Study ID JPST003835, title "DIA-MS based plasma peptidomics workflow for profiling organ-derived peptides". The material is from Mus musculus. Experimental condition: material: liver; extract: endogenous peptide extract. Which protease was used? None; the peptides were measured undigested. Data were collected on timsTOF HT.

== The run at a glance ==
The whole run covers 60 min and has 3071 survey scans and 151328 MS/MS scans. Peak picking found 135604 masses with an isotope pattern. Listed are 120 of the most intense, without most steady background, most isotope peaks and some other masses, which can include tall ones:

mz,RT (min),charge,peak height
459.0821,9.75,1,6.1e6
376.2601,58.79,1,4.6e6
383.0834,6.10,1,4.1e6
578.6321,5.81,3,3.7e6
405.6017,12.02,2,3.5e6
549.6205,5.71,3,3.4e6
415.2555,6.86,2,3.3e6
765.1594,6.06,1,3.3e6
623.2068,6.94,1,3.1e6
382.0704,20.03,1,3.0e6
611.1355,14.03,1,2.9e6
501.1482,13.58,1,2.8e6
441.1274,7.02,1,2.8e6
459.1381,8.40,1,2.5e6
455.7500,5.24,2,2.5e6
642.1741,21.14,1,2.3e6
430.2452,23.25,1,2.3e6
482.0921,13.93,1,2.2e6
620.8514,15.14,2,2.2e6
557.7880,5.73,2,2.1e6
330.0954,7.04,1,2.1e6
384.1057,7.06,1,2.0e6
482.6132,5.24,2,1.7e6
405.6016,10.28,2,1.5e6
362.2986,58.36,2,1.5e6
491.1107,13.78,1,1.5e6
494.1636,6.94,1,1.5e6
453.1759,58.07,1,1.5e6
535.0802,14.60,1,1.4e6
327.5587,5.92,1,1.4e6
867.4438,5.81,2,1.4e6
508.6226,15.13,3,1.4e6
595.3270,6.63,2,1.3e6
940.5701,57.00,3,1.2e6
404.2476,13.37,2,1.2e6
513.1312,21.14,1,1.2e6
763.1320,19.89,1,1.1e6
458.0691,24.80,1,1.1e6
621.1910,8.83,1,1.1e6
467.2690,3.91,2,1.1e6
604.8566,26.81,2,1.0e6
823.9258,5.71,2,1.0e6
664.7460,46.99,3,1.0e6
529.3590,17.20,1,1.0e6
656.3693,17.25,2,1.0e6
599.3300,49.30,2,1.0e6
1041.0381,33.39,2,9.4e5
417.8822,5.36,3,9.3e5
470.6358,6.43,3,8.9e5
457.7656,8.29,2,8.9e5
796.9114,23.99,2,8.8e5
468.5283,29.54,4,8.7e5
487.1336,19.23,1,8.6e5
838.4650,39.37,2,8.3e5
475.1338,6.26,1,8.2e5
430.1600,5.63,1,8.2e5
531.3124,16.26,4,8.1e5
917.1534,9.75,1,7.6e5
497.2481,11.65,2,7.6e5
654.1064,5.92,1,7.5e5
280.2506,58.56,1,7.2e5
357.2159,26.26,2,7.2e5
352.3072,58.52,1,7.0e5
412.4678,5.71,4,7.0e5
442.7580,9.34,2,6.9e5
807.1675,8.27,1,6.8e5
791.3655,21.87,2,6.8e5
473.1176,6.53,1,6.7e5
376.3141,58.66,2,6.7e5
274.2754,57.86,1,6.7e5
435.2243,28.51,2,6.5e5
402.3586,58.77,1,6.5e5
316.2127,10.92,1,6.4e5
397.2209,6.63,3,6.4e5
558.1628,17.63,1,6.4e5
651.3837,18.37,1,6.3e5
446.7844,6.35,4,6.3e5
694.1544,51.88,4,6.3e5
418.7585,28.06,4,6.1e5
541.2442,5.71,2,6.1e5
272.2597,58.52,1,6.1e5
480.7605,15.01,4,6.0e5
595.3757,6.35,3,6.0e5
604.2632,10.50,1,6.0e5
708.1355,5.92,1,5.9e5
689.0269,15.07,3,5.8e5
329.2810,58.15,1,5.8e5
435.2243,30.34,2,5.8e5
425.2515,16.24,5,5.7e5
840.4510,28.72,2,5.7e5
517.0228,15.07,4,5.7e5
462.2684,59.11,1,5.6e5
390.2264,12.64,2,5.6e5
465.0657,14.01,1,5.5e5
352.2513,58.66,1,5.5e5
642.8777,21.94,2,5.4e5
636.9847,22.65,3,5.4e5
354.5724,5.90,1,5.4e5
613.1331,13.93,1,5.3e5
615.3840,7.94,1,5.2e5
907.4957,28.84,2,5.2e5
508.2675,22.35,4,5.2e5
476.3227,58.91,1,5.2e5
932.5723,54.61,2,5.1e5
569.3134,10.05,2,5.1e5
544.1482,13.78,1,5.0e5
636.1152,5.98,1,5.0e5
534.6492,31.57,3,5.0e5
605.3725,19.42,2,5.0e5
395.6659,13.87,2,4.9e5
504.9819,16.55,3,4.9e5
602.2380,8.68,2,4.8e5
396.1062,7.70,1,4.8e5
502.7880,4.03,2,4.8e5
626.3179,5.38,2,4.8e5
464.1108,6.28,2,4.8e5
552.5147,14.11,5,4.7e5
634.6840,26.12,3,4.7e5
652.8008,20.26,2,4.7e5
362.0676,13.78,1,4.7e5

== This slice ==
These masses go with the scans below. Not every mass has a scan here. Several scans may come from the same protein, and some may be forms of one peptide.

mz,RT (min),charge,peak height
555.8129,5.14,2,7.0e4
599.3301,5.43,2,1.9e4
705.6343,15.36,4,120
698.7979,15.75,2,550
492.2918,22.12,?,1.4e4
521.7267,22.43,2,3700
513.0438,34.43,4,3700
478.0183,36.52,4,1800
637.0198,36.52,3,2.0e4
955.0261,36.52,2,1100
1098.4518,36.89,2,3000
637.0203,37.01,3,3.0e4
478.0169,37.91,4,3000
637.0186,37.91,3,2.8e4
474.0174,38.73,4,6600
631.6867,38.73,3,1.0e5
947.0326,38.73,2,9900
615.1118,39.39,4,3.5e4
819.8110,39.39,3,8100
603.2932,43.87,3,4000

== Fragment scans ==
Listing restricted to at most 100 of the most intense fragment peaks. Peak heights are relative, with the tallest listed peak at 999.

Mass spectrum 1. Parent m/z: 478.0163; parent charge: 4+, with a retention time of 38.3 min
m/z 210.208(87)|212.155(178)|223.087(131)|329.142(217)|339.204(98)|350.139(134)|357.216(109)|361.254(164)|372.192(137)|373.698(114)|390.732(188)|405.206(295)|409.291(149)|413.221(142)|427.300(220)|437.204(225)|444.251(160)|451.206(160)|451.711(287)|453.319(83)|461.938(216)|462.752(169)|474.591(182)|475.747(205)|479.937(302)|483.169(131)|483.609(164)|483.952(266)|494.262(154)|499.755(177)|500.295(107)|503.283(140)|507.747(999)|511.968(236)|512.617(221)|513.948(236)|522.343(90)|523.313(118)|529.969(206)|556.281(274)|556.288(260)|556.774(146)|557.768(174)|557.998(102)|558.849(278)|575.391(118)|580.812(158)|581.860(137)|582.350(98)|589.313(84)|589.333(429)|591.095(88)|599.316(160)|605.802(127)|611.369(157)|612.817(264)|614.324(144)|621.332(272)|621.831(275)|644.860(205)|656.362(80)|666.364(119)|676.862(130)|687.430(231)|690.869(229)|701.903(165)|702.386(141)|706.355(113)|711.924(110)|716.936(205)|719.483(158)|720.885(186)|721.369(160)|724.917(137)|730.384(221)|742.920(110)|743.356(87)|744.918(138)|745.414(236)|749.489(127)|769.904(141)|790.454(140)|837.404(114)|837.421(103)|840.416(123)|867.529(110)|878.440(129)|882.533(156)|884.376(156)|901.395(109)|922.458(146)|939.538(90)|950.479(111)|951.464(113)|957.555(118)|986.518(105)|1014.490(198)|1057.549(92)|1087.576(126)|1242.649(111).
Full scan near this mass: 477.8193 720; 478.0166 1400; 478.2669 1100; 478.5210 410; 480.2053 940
Interpretation: HM(+15.99)ESRIMIPLKISPLQ, fairly confident; HMESRIM(+15.99)IPLKISPLQ, doubtful
Protein: Protein NipSnap homolog 1 (Nipsnap1, O55125)
Explained peaks under the best match: 329.142 b5^2+ | 339.204 y3-H2O | 357.216 y3 | 444.251 y4 | 451.206 b7^2+ | 483.169 b4-H2O | 507.747 b8^2+ | 556.281 b9^2+ | 612.817 b10^2+ | 676.862 b11^2+ | 837.404 b7-CH4SO | 884.376 b7-NH3 | 901.395 b7 | 1014.490 b8

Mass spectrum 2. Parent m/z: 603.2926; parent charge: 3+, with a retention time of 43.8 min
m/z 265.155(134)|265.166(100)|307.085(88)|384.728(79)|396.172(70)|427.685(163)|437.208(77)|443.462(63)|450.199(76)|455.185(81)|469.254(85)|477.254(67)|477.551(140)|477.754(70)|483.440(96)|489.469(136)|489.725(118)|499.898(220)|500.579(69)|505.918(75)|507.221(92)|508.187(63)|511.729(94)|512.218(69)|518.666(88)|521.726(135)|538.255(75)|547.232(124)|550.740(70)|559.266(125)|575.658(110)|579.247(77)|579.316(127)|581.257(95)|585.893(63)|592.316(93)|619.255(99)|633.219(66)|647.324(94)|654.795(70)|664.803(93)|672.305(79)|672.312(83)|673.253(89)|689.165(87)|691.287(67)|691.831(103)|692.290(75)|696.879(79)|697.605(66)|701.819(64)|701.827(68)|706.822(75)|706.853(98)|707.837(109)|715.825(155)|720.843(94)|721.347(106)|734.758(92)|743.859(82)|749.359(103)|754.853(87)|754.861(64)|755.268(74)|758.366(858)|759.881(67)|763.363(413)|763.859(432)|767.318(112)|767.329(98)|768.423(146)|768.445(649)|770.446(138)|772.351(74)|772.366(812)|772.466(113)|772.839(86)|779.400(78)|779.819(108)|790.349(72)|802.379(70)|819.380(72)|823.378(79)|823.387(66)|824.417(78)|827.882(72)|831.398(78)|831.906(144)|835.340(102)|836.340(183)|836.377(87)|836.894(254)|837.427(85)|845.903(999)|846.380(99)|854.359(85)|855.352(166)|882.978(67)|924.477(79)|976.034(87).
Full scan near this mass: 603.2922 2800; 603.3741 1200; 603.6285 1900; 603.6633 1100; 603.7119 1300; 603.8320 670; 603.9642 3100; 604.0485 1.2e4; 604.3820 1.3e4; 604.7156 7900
Interpretation: YSKDSEGSWFRSLFV, confident
Protein: Protein NipSnap homolog 1 (Nipsnap1, O55125)
Explained peaks: 265.155 y2 | 384.728 y6^2+ | 427.685 b8^2+ | 469.254 y7-NH3^2+ | 512.218 b9-NH3^2+ | 581.257 b5 | 672.305 b11^2+ | 692.290 b6-H2O | 706.822 b12-H2O^2+ | 715.825 b12^2+ | 763.363 b13-H2O^2+ | 763.859 b13-NH3^2+ | 767.318 b7 | 768.445 y6 | 772.366 b13^2+ | 779.400 y13^2+ | 836.340 b8-H2O | 836.894 b14-H2O^2+ | 845.903 b14^2+ | 854.359 b8

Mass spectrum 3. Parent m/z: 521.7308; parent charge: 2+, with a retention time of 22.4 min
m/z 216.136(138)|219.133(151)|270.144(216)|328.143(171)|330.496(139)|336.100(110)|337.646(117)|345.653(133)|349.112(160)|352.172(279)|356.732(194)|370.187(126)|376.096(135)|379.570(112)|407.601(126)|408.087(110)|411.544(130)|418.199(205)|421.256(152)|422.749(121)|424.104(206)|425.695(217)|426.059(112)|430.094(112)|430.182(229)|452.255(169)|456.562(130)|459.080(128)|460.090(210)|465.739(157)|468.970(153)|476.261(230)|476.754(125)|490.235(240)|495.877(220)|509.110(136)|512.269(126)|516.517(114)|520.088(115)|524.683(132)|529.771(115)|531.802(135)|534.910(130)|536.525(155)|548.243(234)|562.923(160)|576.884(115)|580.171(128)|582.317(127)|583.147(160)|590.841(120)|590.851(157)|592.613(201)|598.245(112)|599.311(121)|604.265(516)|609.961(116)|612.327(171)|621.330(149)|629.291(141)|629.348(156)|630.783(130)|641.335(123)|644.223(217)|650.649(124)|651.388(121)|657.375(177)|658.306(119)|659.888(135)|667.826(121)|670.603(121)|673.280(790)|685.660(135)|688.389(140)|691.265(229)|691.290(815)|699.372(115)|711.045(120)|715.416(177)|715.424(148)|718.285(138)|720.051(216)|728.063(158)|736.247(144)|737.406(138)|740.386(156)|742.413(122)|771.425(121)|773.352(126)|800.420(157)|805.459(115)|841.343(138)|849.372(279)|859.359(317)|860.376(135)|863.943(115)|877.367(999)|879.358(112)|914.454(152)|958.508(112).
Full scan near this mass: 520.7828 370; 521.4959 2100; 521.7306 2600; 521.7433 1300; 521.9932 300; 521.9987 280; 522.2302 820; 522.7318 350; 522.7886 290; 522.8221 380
Interpretation: SKDSEGSWF, fairly confident
Protein: Protein NipSnap homolog 1 (Nipsnap1, O55125)
Explained peaks: 216.136 b2 | 352.172 y2 | 418.199 b4 | 430.182 b8-H2O^2+ | 604.265 b6 | 673.280 b7-H2O | 691.290 b7 | 859.359 b8-H2O | 877.367 b8

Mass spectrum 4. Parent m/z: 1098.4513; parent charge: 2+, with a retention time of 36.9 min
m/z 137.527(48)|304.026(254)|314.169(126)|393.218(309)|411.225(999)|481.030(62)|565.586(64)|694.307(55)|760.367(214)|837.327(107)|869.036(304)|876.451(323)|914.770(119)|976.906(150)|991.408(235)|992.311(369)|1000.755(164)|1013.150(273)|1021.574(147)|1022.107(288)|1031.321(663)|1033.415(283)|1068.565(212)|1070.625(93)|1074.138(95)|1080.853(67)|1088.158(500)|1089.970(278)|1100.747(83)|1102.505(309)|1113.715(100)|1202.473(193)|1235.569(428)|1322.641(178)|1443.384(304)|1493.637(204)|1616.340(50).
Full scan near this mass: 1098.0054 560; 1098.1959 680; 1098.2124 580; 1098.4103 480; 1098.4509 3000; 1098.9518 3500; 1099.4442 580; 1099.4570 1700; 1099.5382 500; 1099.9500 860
Interpretation: no confident match

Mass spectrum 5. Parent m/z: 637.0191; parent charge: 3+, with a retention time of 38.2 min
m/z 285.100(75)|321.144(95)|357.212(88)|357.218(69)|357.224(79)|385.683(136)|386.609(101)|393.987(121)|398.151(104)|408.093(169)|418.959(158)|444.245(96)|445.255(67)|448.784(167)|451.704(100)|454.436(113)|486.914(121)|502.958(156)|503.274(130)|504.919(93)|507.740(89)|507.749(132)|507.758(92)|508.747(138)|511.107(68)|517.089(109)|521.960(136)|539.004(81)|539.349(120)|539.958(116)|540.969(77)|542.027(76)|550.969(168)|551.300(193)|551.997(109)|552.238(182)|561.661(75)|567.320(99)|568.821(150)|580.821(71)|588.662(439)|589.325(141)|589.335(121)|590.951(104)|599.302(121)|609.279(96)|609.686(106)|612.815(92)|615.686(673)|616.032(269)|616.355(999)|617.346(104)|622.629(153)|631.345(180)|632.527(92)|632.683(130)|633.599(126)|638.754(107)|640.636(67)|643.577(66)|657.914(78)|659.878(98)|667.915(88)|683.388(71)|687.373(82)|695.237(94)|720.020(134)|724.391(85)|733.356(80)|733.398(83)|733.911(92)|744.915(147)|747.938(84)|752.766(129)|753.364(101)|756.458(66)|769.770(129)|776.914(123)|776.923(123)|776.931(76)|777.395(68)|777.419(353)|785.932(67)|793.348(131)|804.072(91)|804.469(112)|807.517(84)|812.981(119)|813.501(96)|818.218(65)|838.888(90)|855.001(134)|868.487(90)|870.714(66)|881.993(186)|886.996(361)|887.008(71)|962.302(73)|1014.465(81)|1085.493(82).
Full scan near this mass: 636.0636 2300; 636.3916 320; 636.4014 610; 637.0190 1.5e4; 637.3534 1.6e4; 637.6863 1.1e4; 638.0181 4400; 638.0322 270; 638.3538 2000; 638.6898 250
The same neutral mass as scan 1, in a different charge state and at about the same time. A modification may sit on another residue here, which would move the fragments between the two sites. Recurring here: that scan's b8^2+, b10^2+, y3 and y4.
Interpretation: HMESRIM(+15.99)IPLKISPLQ, tentative; HM(+15.99)ESRIMIPLKISPLQ, tentative
Protein: Protein NipSnap homolog 1 (Nipsnap1, O55125)
Explained peaks under the best match: 321.144 b5^2+ | 357.212 y3 | 398.151 b3 | 444.245 y4 | 507.749 b8^2+ | 612.815 b10^2+ | 615.686 p-CH4SO^3+ | 631.345 p-NH3^3+ | 724.391 b12-H2O^2+ | 733.398 b12^2+ | 747.938 y13-NH3^2+ | 756.458 y13^2+ | 776.923 b13^2+ | 881.993 b15^2+

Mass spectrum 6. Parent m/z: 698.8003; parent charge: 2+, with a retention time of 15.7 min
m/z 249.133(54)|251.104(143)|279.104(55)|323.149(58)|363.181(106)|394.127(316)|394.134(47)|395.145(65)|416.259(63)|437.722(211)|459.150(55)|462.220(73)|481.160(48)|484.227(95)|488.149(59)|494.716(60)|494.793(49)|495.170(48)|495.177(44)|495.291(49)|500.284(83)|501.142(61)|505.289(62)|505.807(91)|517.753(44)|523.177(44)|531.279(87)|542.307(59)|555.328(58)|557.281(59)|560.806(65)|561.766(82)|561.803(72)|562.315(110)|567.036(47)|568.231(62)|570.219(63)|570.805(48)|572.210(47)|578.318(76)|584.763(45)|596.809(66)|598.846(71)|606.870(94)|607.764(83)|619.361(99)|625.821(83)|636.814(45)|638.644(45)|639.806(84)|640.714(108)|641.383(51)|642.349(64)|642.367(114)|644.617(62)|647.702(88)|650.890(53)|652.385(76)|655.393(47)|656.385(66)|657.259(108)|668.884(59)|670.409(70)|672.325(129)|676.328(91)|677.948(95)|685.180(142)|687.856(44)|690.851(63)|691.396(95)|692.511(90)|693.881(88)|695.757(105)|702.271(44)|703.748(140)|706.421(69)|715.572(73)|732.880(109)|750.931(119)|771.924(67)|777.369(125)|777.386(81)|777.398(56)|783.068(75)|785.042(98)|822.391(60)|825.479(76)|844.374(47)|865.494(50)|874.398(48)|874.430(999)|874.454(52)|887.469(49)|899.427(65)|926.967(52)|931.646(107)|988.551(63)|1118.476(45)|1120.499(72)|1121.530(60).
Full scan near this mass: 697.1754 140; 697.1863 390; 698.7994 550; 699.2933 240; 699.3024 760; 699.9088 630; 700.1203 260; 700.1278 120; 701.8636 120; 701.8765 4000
Interpretation: DYDEPTDSLDAR, fairly confident
Protein: Fibrinogen beta chain (Fgb, Q8K0E8)
Explained peaks: 251.104 a2 | 394.127 b3 | 437.722 y8^2+ | 495.177 a4 | 523.177 b4 | 676.328 y6 | 777.369 y7 | 874.430 y8 | 1118.476 y10

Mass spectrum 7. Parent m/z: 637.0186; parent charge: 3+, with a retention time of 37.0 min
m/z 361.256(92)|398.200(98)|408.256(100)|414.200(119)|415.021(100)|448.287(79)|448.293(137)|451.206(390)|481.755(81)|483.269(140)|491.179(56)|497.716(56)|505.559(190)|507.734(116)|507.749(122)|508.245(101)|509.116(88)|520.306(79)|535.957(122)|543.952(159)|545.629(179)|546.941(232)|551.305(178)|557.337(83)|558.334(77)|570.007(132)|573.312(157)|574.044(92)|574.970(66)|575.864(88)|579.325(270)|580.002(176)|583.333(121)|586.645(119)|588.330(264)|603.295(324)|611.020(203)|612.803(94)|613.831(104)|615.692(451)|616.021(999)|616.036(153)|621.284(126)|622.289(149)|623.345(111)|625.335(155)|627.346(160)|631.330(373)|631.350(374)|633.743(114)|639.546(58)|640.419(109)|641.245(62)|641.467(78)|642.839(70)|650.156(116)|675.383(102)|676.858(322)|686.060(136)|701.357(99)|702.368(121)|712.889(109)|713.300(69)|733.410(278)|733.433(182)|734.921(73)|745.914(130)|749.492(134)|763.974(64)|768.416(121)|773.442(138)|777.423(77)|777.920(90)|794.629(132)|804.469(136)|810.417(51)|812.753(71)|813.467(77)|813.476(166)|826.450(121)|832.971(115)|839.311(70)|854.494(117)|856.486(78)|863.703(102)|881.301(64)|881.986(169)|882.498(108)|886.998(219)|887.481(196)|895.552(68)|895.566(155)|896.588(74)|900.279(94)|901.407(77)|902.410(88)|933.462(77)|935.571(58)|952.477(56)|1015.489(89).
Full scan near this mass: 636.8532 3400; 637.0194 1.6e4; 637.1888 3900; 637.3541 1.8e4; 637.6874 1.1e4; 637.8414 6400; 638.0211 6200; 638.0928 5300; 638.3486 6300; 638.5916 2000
Same neutral mass as scan 1, at another charge. A modification may sit on another residue here, which would move the fragments between the two sites. Shared peaks include that scan's b7, b7^2+, b8^2+ and b11^2+.
Interpretation: HMESRIM(+15.99)IPLKISPLQ, leaning; HM(+15.99)ESRIMIPLKISPLQ, doubtful
Protein: Protein NipSnap homolog 1 (Nipsnap1, O55125)
Explained peaks under the best match: 448.287 y8^2+ | 451.206 b7^2+ | 507.749 b8^2+ | 557.337 y5 | 615.692 p-CH4SO^3+ | 631.350 p-NH3^3+ | 676.858 b11^2+ | 733.410 b12^2+ | 768.416 b13-NH3^2+ | 881.986 b15^2+ | 895.566 y8 | 901.407 b7 | 902.410 b7 M+1

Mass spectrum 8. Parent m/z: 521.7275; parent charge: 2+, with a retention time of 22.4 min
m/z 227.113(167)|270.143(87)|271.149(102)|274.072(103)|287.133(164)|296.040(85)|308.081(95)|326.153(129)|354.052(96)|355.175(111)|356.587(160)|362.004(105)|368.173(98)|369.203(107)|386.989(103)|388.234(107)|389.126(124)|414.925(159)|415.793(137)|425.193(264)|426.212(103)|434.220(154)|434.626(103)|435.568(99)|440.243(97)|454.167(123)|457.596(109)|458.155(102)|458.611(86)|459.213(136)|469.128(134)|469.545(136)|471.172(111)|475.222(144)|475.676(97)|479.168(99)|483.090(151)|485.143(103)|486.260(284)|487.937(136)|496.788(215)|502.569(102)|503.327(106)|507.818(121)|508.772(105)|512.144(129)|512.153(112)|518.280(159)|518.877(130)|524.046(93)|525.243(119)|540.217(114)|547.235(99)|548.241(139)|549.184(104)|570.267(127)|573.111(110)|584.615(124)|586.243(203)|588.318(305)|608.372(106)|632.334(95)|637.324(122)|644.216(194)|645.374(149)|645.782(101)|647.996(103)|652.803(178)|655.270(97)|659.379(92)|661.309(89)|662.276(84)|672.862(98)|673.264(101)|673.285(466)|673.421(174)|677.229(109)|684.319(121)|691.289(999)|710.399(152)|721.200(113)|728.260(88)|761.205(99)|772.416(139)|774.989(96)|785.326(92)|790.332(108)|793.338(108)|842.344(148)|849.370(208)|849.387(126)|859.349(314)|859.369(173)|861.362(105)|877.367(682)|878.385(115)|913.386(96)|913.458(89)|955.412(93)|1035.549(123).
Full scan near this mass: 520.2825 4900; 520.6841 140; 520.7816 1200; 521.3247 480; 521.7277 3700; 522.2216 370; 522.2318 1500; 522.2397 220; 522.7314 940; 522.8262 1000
Interpretation: SKDSEGSWF, fairly confident
Protein: Protein NipSnap homolog 1 (Nipsnap1, O55125)
Explained peaks: 547.235 b5 | 586.243 b6-H2O | 673.285 b7-H2O | 691.289 b7 | 849.370 a8 | 859.349 b8-H2O | 877.367 b8 | 955.412 y8

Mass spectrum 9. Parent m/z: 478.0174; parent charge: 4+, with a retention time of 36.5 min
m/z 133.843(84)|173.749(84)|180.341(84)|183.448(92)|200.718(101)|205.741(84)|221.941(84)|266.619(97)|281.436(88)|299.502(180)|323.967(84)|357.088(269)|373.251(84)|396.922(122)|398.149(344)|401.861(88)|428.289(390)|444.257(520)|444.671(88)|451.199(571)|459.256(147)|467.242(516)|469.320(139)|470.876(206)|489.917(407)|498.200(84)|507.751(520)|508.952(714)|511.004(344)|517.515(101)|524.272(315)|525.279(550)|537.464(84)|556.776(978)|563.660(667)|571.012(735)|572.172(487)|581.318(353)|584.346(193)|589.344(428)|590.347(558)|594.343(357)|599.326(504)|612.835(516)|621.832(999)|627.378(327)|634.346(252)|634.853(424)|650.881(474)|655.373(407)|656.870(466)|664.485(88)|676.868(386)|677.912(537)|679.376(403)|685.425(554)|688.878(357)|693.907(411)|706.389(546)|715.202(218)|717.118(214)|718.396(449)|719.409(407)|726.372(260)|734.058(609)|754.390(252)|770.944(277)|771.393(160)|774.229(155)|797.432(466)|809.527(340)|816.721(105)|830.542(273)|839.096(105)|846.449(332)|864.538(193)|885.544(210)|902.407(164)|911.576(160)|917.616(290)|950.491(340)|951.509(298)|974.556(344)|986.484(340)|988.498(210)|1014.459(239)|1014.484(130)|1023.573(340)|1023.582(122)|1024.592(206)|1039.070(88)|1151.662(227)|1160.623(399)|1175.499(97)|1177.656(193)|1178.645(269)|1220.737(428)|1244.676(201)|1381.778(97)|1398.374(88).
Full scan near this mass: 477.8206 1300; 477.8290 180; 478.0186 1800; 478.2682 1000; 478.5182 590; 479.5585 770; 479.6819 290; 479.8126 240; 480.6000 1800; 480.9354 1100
The same precursor as scan 1, but 2 min earlier. A modification may sit on another residue here, which would move the fragments between the two sites. Recurring here: scan 1's b7^2+, b8, b8^2+ and b11^2+.
Interpretation: HMESRIM(+15.99)IPLKISPLQ, fairly confident
Protein: Protein NipSnap homolog 1 (Nipsnap1, O55125)
Explained peaks: 398.149 b3 | 451.199 b7^2+ | 507.751 b8^2+ | 676.868 b11^2+ | 685.425 y6 | 950.491 b8-CH4SO | 986.484 a8 | 1014.484 b8 | 1160.623 b10-CH4SO

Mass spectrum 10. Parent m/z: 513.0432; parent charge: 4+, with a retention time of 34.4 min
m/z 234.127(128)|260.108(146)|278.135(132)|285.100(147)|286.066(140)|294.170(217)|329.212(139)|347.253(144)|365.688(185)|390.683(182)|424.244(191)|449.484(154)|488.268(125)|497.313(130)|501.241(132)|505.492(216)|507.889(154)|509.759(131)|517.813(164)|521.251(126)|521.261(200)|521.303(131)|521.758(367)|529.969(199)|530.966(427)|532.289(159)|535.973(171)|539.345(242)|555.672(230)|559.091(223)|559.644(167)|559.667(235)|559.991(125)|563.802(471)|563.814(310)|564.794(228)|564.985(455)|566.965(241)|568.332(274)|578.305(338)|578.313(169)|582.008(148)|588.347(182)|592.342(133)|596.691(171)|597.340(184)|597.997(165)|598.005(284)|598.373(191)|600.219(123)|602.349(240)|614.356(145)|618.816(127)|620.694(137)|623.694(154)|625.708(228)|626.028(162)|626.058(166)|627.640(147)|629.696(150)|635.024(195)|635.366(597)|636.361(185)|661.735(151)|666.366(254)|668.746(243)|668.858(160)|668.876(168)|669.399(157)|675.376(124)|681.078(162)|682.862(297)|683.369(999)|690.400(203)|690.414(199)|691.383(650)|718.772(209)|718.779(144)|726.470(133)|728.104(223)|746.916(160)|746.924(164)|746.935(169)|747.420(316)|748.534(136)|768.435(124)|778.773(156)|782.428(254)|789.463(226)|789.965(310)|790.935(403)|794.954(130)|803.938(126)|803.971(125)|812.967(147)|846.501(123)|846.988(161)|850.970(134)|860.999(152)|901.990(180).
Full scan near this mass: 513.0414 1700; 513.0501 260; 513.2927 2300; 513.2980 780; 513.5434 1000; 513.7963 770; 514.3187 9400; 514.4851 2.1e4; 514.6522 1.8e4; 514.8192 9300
Against scan 1, this peptide measures about 140.11 Da heavier. Moved by the same mass, divided by the ion's charge: that scan's b7^2+ to 521.261 (b8^2+ here), b10^2+ to 682.862 (b11^2+ here), b11^2+ to 746.916 (b12^2+ here).
Interpretation: RHMESRIMIPLKISPLQ, fairly confident
Protein: Protein NipSnap homolog 1 (Nipsnap1, O55125)
Explained peaks: 294.170 b2 | 390.683 b6-NH3^2+ | 521.261 b8^2+ | 535.973 b13^3+ | 564.985 b14^3+ | 597.340 b15^3+ | 635.024 b16^3+ | 682.862 b11^2+ | 746.916 b12^2+ | 794.954 b13-NH3^2+ | 803.971 y14-H2O^2+ | 812.967 y14^2+ | 846.988 b14^2+

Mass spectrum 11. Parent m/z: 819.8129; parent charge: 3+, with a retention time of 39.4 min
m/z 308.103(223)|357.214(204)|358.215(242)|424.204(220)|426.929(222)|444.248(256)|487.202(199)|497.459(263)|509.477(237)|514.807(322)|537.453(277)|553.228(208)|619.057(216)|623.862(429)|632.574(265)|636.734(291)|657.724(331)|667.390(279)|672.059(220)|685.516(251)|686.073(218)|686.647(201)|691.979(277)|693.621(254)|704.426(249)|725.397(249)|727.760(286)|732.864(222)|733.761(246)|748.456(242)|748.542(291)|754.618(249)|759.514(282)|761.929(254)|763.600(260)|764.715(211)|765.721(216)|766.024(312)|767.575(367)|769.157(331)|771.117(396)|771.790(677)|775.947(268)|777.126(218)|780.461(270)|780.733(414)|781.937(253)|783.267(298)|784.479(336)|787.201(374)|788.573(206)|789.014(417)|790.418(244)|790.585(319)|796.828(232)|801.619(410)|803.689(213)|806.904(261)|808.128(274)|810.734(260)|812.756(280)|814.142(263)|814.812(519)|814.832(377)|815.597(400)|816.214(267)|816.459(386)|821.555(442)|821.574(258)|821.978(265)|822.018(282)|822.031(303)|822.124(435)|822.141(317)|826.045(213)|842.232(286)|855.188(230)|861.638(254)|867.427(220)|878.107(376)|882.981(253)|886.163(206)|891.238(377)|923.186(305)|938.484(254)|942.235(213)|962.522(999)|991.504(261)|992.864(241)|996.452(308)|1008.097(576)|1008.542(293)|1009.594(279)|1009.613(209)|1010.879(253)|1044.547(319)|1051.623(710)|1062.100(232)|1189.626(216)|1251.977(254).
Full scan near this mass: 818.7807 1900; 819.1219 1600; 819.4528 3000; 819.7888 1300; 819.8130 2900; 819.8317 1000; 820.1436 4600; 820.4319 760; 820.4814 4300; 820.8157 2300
Relative to scan 1, the neutral mass is about 548.38 Da heavier. Shared peaks include scan 1's y3 and y4. Shifted by that mass, divided by the ion's charge: scan 1's b7^2+ to 725.397 (b12^2+ here), b8^2+ to 781.937 (b13^2+ here).
Interpretation: VPLVRHMESRIMIPLKISPLQ, fairly confident
Protein: Protein NipSnap homolog 1 (Nipsnap1, O55125)
Explained peaks: 357.214 y3 | 444.248 y4 | 725.397 b12^2+ | 748.456 y13^2+ | 781.937 b13^2+ | 814.142 p-NH3^3+ | 816.459 b7-NH3 | 962.522 b8

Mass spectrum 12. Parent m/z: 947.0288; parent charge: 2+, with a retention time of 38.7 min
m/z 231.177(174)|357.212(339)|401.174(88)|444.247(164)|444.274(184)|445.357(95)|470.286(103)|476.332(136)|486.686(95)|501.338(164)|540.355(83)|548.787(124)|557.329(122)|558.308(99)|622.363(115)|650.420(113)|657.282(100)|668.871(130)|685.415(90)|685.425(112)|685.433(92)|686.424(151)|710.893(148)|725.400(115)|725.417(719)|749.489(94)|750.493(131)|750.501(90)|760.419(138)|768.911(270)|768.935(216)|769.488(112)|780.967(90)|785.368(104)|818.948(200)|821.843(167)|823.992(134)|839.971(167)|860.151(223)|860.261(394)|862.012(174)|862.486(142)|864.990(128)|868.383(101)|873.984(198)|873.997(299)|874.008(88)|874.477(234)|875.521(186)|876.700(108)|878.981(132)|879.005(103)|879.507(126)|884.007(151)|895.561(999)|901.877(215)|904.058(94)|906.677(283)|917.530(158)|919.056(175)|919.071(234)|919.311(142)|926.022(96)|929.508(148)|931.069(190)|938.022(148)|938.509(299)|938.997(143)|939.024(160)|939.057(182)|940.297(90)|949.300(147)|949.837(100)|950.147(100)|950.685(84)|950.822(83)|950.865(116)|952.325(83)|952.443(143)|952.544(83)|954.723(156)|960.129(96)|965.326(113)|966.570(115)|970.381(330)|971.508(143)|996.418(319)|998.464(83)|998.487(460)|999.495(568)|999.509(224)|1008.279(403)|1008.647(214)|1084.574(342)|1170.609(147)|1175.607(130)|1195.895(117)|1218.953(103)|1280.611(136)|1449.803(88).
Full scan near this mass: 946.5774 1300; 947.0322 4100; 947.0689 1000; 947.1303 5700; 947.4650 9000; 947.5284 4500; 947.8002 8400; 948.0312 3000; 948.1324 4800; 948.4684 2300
Relative to scan 1, the neutral mass is about 15.99 Da lighter. Recurring here: scan 1's y3 and y4. Shifted by that mass, divided by the ion's charge: that scan's b8 to 998.487, b11^2+ to 668.871.
Interpretation: HMESRIMIPLKISPLQ, fairly confident
Protein: Protein NipSnap homolog 1 (Nipsnap1, O55125)
Explained peaks: 357.212 y3 | 444.247 y4 | 557.329 y5 | 668.871 b11^2+ | 685.425 y6 | 725.400 b12^2+ | 760.419 b13-NH3^2+ | 768.935 b13^2+ | 864.990 b15-H2O^2+ | 868.383 b7-NH3 | 873.997 b15^2+ | 895.561 y8 | 938.022 p-H2O^2+ | 938.509 p-NH3^2+ | 998.487 b8 | 999.495 b8 M+1 | 1008.647 y9 | 1449.803 b12

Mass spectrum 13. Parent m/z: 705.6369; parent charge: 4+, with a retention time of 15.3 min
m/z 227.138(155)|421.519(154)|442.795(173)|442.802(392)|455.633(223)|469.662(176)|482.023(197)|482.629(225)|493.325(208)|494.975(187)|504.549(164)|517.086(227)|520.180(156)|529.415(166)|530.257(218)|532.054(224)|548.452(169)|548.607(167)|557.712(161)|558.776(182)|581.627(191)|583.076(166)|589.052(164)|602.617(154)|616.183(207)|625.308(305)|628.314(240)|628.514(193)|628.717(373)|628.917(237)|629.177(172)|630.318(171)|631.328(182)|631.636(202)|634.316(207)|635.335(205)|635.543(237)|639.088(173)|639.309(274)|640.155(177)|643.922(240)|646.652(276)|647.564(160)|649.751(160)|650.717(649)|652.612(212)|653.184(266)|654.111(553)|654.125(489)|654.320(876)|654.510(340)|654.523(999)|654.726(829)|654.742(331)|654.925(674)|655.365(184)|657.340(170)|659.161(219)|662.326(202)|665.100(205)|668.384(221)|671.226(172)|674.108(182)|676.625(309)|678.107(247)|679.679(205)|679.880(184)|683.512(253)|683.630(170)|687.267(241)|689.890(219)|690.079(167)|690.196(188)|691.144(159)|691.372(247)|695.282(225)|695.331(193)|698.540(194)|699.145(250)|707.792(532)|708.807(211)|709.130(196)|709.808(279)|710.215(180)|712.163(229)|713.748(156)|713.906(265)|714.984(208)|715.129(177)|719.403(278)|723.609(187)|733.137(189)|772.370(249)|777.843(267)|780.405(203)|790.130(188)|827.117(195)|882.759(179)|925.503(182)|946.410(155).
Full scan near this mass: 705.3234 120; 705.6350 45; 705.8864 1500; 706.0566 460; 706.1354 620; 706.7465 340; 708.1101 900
Interpretation: unidentified

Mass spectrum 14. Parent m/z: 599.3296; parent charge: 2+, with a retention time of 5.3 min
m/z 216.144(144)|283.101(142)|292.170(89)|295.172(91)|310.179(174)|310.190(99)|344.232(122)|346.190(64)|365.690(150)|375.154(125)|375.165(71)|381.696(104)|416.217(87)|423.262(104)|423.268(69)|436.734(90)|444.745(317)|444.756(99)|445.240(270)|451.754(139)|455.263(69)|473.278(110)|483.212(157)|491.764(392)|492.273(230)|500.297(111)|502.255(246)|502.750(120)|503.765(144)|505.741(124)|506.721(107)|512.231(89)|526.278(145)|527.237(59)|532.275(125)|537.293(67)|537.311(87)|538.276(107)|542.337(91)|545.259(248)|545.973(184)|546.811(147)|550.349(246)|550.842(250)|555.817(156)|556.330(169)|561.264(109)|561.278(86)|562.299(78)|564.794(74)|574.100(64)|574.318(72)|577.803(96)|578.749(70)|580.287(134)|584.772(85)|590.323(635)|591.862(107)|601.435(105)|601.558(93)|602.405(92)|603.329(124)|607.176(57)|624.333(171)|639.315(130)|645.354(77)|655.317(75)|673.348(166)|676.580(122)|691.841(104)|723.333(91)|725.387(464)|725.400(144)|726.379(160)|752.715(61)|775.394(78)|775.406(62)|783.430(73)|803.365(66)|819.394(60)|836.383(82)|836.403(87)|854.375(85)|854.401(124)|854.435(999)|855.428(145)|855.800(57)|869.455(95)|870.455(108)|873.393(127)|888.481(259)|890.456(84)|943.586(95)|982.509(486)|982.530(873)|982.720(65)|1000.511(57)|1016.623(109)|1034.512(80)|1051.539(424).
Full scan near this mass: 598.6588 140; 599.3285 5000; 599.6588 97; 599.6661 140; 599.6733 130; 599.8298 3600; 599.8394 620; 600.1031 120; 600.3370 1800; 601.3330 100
Interpretation: SKKETSNLYK, confident
Protein: Protein NipSnap homolog 1 (Nipsnap1, O55125)
Explained peaks: 292.170 y2-H2O | 310.179 y2 | 344.232 b3 | 416.217 internal-TSNL | 423.262 y3 | 444.745 b8^2+ | 455.263 b4-H2O | 473.278 b4 | 491.764 y8^2+ | 526.278 b9^2+ | 537.311 y4 | 546.811 y9-H2O^2+ | 555.817 y9^2+ | 574.318 b5 | 590.323 p-H2O^2+ | 624.333 y5 | 725.387 y6 | 775.394 b7 | 836.403 y7-H2O | 854.435 y7 | 870.455 b8-H2O | 888.481 b8 | 982.530 y8 | 1034.512 b9-NH3 | 1051.539 b9

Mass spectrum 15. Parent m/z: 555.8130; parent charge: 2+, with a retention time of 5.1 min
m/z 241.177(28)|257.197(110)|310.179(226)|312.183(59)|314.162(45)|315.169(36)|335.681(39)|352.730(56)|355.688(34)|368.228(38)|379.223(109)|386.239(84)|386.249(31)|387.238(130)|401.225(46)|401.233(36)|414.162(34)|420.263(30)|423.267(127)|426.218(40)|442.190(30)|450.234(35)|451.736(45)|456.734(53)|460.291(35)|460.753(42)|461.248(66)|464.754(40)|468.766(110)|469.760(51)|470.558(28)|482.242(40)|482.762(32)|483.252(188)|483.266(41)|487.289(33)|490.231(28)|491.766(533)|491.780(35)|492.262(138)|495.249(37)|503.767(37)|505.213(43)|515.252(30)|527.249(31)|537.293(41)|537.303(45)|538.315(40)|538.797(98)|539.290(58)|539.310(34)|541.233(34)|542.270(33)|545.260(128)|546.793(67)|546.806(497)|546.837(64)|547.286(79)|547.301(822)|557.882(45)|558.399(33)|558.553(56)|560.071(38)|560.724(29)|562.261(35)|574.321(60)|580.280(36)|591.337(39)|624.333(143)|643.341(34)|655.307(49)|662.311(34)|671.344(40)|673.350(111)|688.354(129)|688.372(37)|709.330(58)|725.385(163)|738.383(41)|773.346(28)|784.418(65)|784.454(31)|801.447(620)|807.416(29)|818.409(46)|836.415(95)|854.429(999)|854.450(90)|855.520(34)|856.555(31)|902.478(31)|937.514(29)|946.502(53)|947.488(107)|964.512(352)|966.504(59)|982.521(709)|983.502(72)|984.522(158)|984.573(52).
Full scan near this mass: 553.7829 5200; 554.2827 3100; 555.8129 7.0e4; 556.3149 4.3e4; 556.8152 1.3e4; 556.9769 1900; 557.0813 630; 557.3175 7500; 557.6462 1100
Against scan 14, this peptide measures about 87.03 Da lighter. The peaks in common include scan 14's y2, y3, y4, y5, y6, y7, y8 and y8^2+. Moved by the same mass: that scan's b3 to 257.197 (b2 here), b4 to 386.239 (b3 here), b5 to 487.289 (b4 here), b7 to 688.354 (b6 here), b8 to 801.447 (b7 here).
Interpretation: KKETSNLYK, confident
Protein: Protein NipSnap homolog 1 (Nipsnap1, O55125)
Explained peaks: 257.197 b2 | 310.179 y2 | 315.169 internal-SNL | 335.681 b6-H2O^2+ | 368.228 b3-H2O | 386.239 b3 | 401.225 b7^2+ | 423.267 y3 | 482.762 b8^2+ | 483.252 y8-NH3^2+ | 487.289 b4 | 491.766 y8^2+ | 537.303 y4 | 546.806 p-H2O^2+ | 547.301 p-NH3^2+ | 574.321 b5 | 624.333 y5 | 671.344 b6-NH3 | 688.354 b6 | 725.385 y6 | 784.418 b7-NH3 | 801.447 b7 | 836.415 y7-H2O | 854.429 y7 | 946.502 b8-H2O | 947.488 b8-NH3 | 964.512 b8 | 982.521 y8

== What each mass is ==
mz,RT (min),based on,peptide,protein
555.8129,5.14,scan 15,KKETSNLYK,Nipsnap1
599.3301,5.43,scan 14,SKKETSNLYK,Nipsnap1
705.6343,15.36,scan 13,not assigned,-
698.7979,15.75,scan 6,DYDEPTDSLDAR,Fgb
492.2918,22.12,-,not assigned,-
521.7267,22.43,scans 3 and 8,SKDSEGSWF,Nipsnap1
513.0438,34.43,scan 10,RHMESRIMIPLKISPLQ,Nipsnap1
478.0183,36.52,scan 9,HMESRIM(+15.99)IPLKISPLQ,Nipsnap1
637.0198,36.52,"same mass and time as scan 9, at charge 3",HMESRIM(+15.99)IPLKISPLQ,Nipsnap1
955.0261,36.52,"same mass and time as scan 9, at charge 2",HMESRIM(+15.99)IPLKISPLQ,Nipsnap1
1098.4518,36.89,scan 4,not assigned,-
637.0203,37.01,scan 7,HMESRIM(+15.99)IPLKISPLQ (site uncertain),Nipsnap1
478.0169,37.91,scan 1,HM(+15.99)ESRIMIPLKISPLQ (site uncertain),Nipsnap1
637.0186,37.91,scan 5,HMESRIM(+15.99)IPLKISPLQ (site uncertain),Nipsnap1
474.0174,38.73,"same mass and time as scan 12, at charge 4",HMESRIMIPLKISPLQ,Nipsnap1
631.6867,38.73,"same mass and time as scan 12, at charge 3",HMESRIMIPLKISPLQ,Nipsnap1
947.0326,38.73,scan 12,HMESRIMIPLKISPLQ,Nipsnap1
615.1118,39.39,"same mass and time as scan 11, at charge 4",VPLVRHMESRIMIPLKISPLQ,Nipsnap1
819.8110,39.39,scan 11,VPLVRHMESRIMIPLKISPLQ,Nipsnap1
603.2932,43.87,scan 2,YSKDSEGSWFRSLFV,Nipsnap1

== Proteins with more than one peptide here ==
- Scans 1, 2, 3, 5, 7, 8, 9, 10, 11, 12, 14 and 15: 7 peptides of Protein NipSnap homolog 1 (Nipsnap1, O55125). These scans cover residues 35-49, 64-73 and 264-284 of its 284 residues.